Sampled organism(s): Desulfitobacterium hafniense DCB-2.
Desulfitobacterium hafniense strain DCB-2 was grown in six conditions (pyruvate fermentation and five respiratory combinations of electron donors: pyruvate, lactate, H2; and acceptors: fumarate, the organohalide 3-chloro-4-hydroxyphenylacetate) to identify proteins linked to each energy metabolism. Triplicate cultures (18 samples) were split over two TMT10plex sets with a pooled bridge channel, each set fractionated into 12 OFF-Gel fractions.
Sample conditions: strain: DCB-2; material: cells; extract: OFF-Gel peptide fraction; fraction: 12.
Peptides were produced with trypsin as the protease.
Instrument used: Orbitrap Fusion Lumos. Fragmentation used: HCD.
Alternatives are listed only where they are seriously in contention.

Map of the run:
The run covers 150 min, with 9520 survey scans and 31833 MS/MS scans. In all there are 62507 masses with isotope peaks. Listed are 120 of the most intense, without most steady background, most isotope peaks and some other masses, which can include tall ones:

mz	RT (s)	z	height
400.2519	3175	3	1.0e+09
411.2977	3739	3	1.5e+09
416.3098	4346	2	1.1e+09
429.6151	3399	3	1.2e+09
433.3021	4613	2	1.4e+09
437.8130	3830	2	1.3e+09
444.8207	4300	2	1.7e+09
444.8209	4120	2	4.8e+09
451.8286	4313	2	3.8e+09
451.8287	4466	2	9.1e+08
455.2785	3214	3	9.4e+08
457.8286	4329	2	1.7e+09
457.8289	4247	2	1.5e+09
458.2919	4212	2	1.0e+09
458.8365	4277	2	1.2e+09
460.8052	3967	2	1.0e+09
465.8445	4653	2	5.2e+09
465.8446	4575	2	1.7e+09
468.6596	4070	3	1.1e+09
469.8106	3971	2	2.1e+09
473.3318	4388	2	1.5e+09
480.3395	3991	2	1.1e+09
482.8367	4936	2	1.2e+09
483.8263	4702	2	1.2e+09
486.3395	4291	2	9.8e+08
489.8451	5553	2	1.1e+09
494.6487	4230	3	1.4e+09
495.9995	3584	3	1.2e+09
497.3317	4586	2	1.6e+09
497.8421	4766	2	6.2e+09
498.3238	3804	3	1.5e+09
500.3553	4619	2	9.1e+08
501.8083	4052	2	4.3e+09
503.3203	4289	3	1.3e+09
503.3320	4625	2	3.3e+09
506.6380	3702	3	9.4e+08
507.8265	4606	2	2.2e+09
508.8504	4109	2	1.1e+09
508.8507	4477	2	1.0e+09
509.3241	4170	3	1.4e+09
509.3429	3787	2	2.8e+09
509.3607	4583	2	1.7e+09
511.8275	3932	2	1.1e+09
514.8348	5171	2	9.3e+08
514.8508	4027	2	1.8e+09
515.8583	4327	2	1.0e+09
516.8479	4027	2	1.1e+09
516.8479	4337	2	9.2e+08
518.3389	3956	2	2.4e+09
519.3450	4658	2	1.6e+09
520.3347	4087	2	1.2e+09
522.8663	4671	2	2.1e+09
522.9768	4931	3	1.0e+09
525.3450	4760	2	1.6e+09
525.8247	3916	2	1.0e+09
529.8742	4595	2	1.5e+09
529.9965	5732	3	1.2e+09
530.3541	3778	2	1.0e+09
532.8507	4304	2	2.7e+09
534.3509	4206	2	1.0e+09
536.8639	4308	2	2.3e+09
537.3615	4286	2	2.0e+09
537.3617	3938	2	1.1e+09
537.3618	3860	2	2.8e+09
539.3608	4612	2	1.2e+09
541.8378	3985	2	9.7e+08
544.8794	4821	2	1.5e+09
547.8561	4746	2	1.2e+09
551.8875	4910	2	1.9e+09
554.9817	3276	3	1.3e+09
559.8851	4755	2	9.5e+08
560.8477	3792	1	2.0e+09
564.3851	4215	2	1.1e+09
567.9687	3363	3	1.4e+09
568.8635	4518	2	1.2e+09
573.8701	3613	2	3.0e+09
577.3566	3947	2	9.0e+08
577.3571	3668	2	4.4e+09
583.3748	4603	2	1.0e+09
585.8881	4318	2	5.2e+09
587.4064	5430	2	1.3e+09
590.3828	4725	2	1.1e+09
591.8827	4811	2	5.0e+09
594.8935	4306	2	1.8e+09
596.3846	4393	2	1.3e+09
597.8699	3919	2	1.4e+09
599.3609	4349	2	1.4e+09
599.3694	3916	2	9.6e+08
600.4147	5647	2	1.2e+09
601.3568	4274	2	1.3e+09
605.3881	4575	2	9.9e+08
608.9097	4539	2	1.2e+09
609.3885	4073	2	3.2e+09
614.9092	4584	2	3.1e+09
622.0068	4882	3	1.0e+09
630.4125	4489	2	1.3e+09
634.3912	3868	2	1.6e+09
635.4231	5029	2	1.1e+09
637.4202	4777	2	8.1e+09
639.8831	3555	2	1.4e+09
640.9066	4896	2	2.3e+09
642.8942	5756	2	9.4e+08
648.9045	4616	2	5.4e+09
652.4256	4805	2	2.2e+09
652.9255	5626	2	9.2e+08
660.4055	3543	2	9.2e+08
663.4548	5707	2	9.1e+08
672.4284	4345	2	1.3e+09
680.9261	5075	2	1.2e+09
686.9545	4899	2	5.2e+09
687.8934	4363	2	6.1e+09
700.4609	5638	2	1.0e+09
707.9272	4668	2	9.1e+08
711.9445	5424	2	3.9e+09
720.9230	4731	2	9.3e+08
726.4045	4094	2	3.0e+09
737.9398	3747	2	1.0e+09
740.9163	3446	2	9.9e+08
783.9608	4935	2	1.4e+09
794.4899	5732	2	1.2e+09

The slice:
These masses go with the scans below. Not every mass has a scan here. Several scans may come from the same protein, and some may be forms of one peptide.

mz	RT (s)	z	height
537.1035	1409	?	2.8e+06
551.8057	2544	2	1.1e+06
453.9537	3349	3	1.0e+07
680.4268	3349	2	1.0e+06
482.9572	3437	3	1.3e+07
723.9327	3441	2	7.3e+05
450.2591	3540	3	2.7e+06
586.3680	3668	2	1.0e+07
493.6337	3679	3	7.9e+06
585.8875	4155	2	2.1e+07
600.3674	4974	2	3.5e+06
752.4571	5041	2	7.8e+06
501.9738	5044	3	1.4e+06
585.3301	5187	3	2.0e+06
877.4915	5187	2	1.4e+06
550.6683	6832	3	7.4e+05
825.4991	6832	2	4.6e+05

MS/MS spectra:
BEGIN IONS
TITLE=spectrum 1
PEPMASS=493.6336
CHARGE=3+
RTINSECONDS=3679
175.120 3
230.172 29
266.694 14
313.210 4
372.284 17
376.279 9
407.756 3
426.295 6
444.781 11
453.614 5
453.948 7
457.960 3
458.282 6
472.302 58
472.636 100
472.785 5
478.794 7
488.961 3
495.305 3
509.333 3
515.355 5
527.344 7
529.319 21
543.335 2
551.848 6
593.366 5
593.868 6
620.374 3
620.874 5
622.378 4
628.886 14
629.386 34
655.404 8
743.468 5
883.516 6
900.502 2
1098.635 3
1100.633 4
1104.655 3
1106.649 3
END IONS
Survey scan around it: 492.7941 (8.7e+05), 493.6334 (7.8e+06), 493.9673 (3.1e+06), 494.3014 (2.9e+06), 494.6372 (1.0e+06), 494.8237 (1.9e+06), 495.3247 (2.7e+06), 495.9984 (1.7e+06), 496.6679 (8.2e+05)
Match: [+229.1629]-M[+15.9949]ITQIDRK[+229.1629], confident
Assignments: 230.17 tag ion, 266.69 y2++, 376.28 y1, 426.30 b2-CH4SO, 444.78 y5++, 472.30 precursor-CH4SO+++, 472.64 precursor-CH4SO+++ 13C, 495.31 y6++, 515.36 y2-NH3, 527.34 b3-CH4SO, 543.34 y7-NH3++, 551.85 y7++, 655.40 b4-CH4SO, 743.47 y4-NH3, 883.52 b6-CH4SO

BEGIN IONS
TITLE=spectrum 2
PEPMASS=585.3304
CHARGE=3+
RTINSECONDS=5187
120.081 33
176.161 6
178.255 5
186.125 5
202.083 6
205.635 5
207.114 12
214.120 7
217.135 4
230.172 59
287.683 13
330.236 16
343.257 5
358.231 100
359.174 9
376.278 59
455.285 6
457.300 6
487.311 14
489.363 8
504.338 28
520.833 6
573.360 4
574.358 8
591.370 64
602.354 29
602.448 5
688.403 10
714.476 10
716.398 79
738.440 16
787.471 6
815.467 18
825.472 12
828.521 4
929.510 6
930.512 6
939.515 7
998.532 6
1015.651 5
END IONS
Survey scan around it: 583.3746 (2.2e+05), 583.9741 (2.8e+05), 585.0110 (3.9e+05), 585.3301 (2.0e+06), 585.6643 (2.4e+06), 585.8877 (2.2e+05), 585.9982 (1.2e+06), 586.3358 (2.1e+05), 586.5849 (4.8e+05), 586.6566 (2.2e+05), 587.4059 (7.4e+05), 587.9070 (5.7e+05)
Match: [+229.1629]-QPFNVNSFSQK[+229.1629], confident
Assignments: 120.08 F immonium, 186.13 int(NV-CO), 202.08 int(NS), 214.12 int(NV), 230.17 tag ion, 330.24 a1, 358.23 b1, 359.17 int(PFN), 376.28 y1, 455.29 b2, 487.31 y2-NH3, 504.34 y2, 573.36 y3-H2O, 574.36 a3, 591.37 y3, 602.35 b3, 688.40 a4, 716.40 b4, 738.44 y4, 787.47 a5, 815.47 b5, 825.47 y5, 929.51 b6, 930.51 b6 13C, 939.52 y6, 998.53 b7-H2O

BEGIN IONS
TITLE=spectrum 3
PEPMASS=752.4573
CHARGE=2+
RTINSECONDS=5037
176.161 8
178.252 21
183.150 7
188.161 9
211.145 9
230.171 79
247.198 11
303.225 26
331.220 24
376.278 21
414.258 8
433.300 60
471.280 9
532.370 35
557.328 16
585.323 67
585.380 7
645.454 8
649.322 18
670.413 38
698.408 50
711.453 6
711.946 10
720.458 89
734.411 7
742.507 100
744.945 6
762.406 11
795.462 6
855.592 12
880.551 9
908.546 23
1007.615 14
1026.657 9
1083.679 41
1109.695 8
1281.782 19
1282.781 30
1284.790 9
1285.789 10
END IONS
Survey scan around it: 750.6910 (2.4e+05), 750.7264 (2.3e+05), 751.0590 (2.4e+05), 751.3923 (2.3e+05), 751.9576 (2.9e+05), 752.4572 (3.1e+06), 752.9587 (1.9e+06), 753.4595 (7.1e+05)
Match: [+229.1629]-TM[+15.9949]GNLPLVGK[+229.1629], confident
Assignments: 230.17 tag ion, 303.23 a1, 331.22 b1, 376.28 y1, 414.26 b2-CH4SO, 433.30 y2, 471.28 b3-CH4SO, 532.37 y3, 585.32 b4-CH4SO, 645.45 y4, 649.32 b4, 698.41 b5-CH4SO, 720.46 precursor-CH4SO++, 734.41 a5, 742.51 y5, 762.41 b5, 795.46 b6-CH4SO, 855.59 y6, 908.55 b7-CH4SO, 1007.62 b8-CH4SO, 1026.66 y8, 1109.70 y9-CH4SO

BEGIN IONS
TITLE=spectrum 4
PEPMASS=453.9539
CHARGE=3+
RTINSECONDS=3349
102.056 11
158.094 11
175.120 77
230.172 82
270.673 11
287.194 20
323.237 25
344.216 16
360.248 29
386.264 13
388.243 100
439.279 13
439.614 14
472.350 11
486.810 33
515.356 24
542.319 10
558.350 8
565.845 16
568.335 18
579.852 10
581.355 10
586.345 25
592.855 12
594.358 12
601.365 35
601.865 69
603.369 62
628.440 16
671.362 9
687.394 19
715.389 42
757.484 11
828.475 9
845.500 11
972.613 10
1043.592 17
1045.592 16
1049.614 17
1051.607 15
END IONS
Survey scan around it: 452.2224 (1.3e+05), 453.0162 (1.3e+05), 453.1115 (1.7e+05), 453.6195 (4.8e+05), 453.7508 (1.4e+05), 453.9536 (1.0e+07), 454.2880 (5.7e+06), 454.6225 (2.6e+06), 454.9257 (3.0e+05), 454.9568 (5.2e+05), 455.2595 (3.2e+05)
Match: [+229.1629]-GTPTELK[+229.1629]R, confident
Assignments: 102.06 E immonium, 158.09 y1-NH3, 175.12 y1, 230.17 tag ion, 287.19 b1, 323.24 y3++, 360.25 a2, 388.24 b2, 486.81 y6++, 515.36 y2-NH3, 558.35 a4, 568.34 b4-H2O, 586.35 b4, 628.44 y3-NH3, 687.39 a5, 715.39 b5, 757.48 y4-NH3, 828.48 b6, 972.61 y6

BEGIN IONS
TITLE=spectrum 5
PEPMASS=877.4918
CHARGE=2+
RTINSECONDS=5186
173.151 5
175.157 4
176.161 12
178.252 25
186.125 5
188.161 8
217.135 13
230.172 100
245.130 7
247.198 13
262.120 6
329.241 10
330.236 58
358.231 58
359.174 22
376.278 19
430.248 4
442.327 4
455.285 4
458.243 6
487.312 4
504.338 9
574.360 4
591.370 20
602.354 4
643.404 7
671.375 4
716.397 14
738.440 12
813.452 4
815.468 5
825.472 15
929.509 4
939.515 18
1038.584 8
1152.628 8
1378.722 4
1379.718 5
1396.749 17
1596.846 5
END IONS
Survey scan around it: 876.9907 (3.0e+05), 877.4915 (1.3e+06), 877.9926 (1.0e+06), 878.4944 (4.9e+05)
Same neutral mass as scan 2, at another charge and at about the same time. The peaks in common include that scan's b5, b6, y1, y2, y3, y4, y5 and y6.
Match: [+229.1629]-QPFNVNSFSQK[+229.1629], confident
Assignments: 217.14 int(PF-CO), 230.17 tag ion, 245.13 int(PF), 262.12 int(FN), 330.24 a1, 358.23 b1, 359.17 int(PFN), 376.28 y1, 455.29 b2, 458.24 int(PFNV), 487.31 y2-NH3, 504.34 y2, 574.36 a3, 591.37 y3, 602.35 b3, 716.40 b4, 738.44 y4, 815.47 b5, 825.47 y5, 929.51 b6, 939.52 y6, 1038.58 y7, 1152.63 y8, 1379.72 y10-NH3, 1396.75 y10

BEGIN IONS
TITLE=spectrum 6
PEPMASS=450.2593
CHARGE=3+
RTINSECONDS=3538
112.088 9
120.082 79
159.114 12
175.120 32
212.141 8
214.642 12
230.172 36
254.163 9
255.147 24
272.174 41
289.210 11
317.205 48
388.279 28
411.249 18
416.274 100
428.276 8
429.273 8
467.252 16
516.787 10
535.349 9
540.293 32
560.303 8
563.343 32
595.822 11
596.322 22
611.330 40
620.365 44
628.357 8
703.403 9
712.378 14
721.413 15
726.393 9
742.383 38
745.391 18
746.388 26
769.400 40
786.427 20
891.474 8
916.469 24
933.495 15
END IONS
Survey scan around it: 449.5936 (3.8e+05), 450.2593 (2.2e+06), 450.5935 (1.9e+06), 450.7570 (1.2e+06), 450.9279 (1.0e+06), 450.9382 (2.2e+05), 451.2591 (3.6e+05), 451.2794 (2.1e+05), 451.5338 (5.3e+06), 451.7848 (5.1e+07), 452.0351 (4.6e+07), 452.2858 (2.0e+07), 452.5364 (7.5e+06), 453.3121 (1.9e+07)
Match: [+229.1629]-SVFGTAERPR, confident
Assignments: 112.09 R-NH3 immonium, 120.08 F immonium, 175.12 y1, 214.64 y3++, 230.17 tag ion, 254.16 y2-H2O, 255.15 y2-NH3, 272.17 y2, 289.21 a1, 317.21 b1, 388.28 a2, 411.25 y3-NH3, 416.27 b2, 428.28 y3, 467.25 y8++, 516.79 y9++, 535.35 a3, 540.29 y4-NH3, 563.34 b3, 611.33 y5-NH3, 620.37 b4, 628.36 y5, 703.40 b5-H2O, 712.38 y6-NH3, 721.41 b5, 769.40 y7-NH3, 786.43 y7, 916.47 y8-NH3, 933.50 y8

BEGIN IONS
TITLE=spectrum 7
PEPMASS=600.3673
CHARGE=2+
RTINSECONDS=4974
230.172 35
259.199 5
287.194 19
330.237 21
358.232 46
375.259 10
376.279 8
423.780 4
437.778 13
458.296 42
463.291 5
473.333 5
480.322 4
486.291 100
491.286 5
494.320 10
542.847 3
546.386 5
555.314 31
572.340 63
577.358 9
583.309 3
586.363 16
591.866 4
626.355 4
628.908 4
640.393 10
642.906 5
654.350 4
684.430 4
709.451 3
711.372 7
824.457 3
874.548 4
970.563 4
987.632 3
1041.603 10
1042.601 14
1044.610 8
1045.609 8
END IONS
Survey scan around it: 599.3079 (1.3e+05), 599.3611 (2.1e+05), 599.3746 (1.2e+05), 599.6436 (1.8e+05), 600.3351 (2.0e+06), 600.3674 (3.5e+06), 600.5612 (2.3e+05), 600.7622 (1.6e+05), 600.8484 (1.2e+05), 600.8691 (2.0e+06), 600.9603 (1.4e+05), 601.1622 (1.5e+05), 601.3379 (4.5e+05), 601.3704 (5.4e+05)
Match: [+229.1629]-GGFYGLK[+229.1629], fairly confident
Assignments: 230.17 tag ion, 259.20 a1, 287.19 b1, 376.28 y1, 463.29 a3, 491.29 b3, 546.39 y3, 626.36 a4, 654.35 b4, 709.45 y4, 711.37 b5, 824.46 b6

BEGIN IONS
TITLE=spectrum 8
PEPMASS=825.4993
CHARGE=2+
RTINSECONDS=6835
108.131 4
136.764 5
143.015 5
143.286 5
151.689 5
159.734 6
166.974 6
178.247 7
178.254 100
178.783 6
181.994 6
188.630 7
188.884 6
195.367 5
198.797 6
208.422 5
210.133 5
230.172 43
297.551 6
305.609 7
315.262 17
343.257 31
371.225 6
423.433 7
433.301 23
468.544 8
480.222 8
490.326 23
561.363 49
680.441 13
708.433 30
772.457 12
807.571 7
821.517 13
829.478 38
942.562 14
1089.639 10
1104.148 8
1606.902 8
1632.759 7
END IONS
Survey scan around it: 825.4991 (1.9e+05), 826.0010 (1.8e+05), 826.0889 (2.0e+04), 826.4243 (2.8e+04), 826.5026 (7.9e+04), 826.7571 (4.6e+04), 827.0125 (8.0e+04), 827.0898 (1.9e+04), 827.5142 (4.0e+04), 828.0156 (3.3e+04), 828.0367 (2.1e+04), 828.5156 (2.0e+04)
Match: [+229.1629]-LFAFLGPNGAGK[+229.1629], confident
Assignments: 230.17 tag ion, 315.26 a1, 343.26 b1, 433.30 y2, 490.33 b2, 561.36 b3, 680.44 a4, 708.43 b4, 772.46 y6, 821.52 b5, 829.48 y7, 942.56 y8, 1089.64 b8

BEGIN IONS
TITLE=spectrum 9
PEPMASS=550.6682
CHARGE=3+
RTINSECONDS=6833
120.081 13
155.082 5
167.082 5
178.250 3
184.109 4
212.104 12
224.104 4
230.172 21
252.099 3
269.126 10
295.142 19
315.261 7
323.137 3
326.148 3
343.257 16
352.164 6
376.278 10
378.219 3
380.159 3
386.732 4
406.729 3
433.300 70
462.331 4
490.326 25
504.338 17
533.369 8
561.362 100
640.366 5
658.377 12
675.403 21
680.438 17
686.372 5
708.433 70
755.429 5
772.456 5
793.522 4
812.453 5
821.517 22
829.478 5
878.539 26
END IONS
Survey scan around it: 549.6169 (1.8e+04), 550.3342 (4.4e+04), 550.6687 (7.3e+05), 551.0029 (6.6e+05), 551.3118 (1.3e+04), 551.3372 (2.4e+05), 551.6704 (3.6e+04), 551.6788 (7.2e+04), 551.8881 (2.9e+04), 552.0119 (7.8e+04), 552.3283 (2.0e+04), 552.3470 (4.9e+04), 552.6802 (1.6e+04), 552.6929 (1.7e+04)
Same neutral mass as scan 8, at another charge and at about the same time. The peaks in common include that scan's b1, b2, b3, b4, b5, y2, y6 and y7.
Match: [+229.1629]-LFAFLGPNGAGK[+229.1629], confident
Assignments: 120.08 F immonium, 155.08 int(GP), 184.11 int(PN-CO), 212.10 int(PN), 230.17 tag ion, 269.13 int(GPN), 315.26 a1, 326.15 int(GPNG), 343.26 b1, 376.28 y1, 378.22 y6-NH3++, 386.73 y6++, 406.73 y7-NH3++, 433.30 y2, 462.33 a2, 490.33 b2, 504.34 y3, 533.37 a3, 561.36 b3, 658.38 y5-NH3, 675.40 y5, 680.44 a4, 708.43 b4, 755.43 y6-NH3, 772.46 y6, 793.52 a5, 812.45 y7-NH3, 821.52 b5, 829.48 y7, 878.54 b6

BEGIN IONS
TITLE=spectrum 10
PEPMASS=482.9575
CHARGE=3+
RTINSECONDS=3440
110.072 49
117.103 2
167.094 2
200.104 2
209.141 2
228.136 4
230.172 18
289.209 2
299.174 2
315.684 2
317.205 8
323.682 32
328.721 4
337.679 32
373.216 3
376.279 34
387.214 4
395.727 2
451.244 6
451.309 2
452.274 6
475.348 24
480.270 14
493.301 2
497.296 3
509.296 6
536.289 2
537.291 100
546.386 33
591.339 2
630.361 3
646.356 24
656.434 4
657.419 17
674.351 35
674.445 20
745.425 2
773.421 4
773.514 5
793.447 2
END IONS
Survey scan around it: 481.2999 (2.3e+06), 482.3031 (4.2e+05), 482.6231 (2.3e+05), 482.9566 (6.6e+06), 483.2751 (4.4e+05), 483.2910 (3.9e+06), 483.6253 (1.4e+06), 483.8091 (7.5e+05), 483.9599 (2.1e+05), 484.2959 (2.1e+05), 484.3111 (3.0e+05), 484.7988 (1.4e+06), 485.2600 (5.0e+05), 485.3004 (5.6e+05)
Match: [+229.1629]-SYGHVQAVK[+229.1629], confident
Assignments: 110.07 H immonium, 200.10 int(QA), 228.14 int(VQ), 230.17 tag ion, 289.21 a1, 299.17 int(VQA), 317.21 b1, 337.68 b4++, 376.28 y1, 387.21 b5++, 451.24 b6++, 452.27 a2, 475.35 y2, 480.27 b2, 509.30 a3, 537.29 b3, 546.39 y3, 646.36 a4, 656.43 y4-H2O, 657.42 y4-NH3, 674.35 b4, 674.45 y4, 745.43 a5, 773.42 b5, 773.51 y5

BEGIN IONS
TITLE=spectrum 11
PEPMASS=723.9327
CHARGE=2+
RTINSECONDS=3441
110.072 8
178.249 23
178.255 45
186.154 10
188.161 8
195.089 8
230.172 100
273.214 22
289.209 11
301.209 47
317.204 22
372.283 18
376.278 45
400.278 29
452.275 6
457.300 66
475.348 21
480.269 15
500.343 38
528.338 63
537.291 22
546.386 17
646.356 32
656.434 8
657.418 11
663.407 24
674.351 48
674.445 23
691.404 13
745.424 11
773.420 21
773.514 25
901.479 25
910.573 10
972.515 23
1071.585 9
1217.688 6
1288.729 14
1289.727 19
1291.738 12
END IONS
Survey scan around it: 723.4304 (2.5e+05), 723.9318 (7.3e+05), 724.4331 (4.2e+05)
Same neutral mass as scan 10, at another charge and at about the same time. The peaks in common include scan 10's b3, b4, b5, y1, y2, y3, y4 and y5.
Match: [+229.1629]-SYGHVQAVK[+229.1629], confident
Assignments: 110.07 H immonium, 230.17 tag ion, 289.21 a1, 317.20 b1, 376.28 y1, 452.28 a2, 475.35 y2, 480.27 b2, 537.29 b3, 546.39 y3, 646.36 a4, 656.43 y4-H2O, 657.42 y4-NH3, 674.35 b4, 674.45 y4, 745.42 a5, 773.42 b5, 773.51 y5, 901.48 b6, 910.57 y6, 972.52 b7, 1071.59 b8

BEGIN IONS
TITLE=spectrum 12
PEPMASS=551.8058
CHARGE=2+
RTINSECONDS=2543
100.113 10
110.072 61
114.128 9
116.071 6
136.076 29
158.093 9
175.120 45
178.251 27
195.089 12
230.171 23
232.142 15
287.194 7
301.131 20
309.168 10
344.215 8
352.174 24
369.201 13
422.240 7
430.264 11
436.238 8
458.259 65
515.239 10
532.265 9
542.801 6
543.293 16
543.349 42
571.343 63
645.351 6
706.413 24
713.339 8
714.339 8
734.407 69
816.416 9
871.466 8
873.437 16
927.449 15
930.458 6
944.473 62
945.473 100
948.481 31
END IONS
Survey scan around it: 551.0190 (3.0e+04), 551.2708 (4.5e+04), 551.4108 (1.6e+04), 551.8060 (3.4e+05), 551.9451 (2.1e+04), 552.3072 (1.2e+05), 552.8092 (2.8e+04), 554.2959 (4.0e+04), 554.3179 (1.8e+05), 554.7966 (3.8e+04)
Match: [+229.1629]-GGNIYHGR, confident
Assignments: 110.07 H immonium, 136.08 Y immonium, 158.09 y1-NH3, 175.12 y1, 195.09 int(HG), 230.17 tag ion, 232.14 y2, 287.19 b1, 301.13 int(YH), 344.22 b2, 352.17 y3-NH3, 369.20 y3, 430.26 a3, 436.24 b6++, 458.26 b3, 515.24 y4-NH3, 532.27 y4, 542.80 precursor-H2O++, 543.29 precursor-NH3++, 543.35 a4, 571.34 b4, 645.35 y5, 706.41 a5, 734.41 b5, 816.42 y7, 871.47 b6

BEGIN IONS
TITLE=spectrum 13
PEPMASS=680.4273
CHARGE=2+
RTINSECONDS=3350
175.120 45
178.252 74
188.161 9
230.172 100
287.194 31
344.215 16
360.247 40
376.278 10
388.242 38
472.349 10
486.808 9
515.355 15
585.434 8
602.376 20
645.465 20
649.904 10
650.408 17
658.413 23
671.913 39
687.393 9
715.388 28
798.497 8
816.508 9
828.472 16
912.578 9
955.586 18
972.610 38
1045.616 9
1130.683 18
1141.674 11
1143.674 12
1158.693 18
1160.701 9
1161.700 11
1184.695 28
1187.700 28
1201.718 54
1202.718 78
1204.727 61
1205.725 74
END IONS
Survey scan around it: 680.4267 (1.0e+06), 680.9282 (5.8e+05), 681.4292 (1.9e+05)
Same neutral mass as scan 4, in a different charge state and at about the same time. Recurring here: scan 4's b1, b2, b5, b6, y1, y6 and y6++.
Match: [+229.1629]-GTPTELK[+229.1629]R, confident
Assignments: 175.12 y1, 230.17 tag ion, 287.19 b1, 360.25 a2, 388.24 b2, 486.81 y6++, 515.36 y2-NH3, 645.47 y3, 671.91 precursor-NH3++, 687.39 a5, 715.39 b5, 798.50 int(PTELK[+229.1629]), 828.47 b6, 955.59 y6-NH3, 972.61 y6

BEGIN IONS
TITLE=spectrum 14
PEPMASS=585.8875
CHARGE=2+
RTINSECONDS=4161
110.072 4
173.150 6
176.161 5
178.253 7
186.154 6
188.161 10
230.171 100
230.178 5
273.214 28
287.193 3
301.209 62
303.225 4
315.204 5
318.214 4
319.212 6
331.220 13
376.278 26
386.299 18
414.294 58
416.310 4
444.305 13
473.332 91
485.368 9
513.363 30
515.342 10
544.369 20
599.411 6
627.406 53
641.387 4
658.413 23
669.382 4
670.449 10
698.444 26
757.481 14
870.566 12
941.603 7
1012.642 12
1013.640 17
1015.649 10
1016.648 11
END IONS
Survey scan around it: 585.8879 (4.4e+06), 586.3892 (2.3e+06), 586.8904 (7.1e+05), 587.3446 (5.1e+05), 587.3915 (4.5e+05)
Match: [+229.1629]-ALVNAPK[+229.1629], fairly confident
Assignments: 230.17 tag ion, 273.21 a1, 301.21 b1, 376.28 y1, 386.30 a2, 414.29 b2, 473.33 y2, 485.37 a3, 513.36 b3, 544.37 y3, 599.41 a4, 627.41 b4, 641.39 y4-NH3, 658.41 y4, 670.45 a5, 698.44 b5, 757.48 y5, 870.57 y6

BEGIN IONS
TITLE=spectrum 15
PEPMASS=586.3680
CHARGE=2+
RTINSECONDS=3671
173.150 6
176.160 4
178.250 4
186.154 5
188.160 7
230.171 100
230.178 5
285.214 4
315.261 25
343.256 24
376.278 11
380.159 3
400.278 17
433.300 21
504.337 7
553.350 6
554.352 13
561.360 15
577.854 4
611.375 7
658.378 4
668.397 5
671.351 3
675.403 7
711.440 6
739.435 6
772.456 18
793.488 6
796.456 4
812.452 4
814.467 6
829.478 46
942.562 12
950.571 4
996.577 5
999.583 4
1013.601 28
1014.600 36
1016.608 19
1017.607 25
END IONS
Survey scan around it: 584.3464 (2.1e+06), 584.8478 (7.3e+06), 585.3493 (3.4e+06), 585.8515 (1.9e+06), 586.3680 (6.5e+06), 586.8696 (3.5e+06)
Relative to scan 9, this peptide measures about 478.26 Da lighter. Shared peaks include scan 9's b1, y1, y2, y3, y5, y6 and y7. Moved by the same mass: that scan's b6 to 400.28 (b2 here).
Match: [+229.1629]-LGPNGAGK[+229.1629], fairly confident; alternatively [+229.1629]-IGPNGAGK[+229.1629], doubtful
The sequence fits with Ile and with Leu.
Assignments (first sequence): 230.17 tag ion, 315.26 a1, 343.26 b1, 376.28 y1, 400.28 b2, 433.30 y2, 504.34 y3, 561.36 y4, 577.85 precursor-NH3++, 611.38 b4, 658.38 y5-NH3, 668.40 b5, 675.40 y5, 711.44 a6, 739.44 b6, 772.46 y6, 796.46 b7, 812.45 y7-NH3, 829.48 y7

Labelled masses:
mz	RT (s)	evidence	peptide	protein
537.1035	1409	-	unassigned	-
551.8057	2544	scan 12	[+229.1629]-GGNIYHGR	rplR
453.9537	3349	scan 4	[+229.1629]-GTPTELK[+229.1629]R	ABC transporter related (B8G1K4)
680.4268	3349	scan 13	[+229.1629]-GTPTELK[+229.1629]R	ABC transporter related (B8G1K4)
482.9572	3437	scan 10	[+229.1629]-SYGHVQAVK[+229.1629]	ABC transporter related (B8G1K4)
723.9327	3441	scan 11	[+229.1629]-SYGHVQAVK[+229.1629]	ABC transporter related (B8G1K4)
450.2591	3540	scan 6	[+229.1629]-SVFGTAERPR	rplR
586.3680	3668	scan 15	[+229.1629]-LGPNGAGK[+229.1629]	ABC transporter related (B8G1K4)
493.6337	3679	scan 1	[+229.1629]-M[+15.9949]ITQIDRK[+229.1629]	rplR
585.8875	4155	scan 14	[+229.1629]-ALVNAPK[+229.1629]	ABC transporter related (B8G1K4)
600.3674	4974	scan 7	[+229.1629]-GGFYGLK[+229.1629]	ABC transporter related (B8G1K4)
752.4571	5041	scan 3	[+229.1629]-TM[+15.9949]GNLPLVGK[+229.1629]	hisC
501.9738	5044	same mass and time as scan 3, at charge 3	[+229.1629]-TM[+15.9949]GNLPLVGK[+229.1629]	hisC
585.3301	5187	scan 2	[+229.1629]-QPFNVNSFSQK[+229.1629]	hisC
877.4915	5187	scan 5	[+229.1629]-QPFNVNSFSQK[+229.1629]	hisC
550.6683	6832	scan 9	[+229.1629]-LFAFLGPNGAGK[+229.1629]	ABC transporter related (B8G1K4)
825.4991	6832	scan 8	[+229.1629]-LFAFLGPNGAGK[+229.1629]	ABC transporter related (B8G1K4)

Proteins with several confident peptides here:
- Scans 1, 6 and 12: 3 peptides of Large ribosomal subunit protein uL18 (rplR, B8G1Y2). These scans cover residues 1-8, 21-30 and 100-107 of its 122 residues.
- Scans 2, 3 and 5: 2 peptides of Histidinol-phosphate aminotransferase (hisC, B8FP20). These scans cover residues 248-258 and 327-336 of its 360 residues.
- Scans 4, 7, 8, 9, 10, 11, 13, 14 and 15: 6 peptides of ABC transporter related (Dhaf_3238, B8G1K4). These scans cover residues 13-21, 32-43, 102-108, 149-155 and 217-224 of its 304 residues.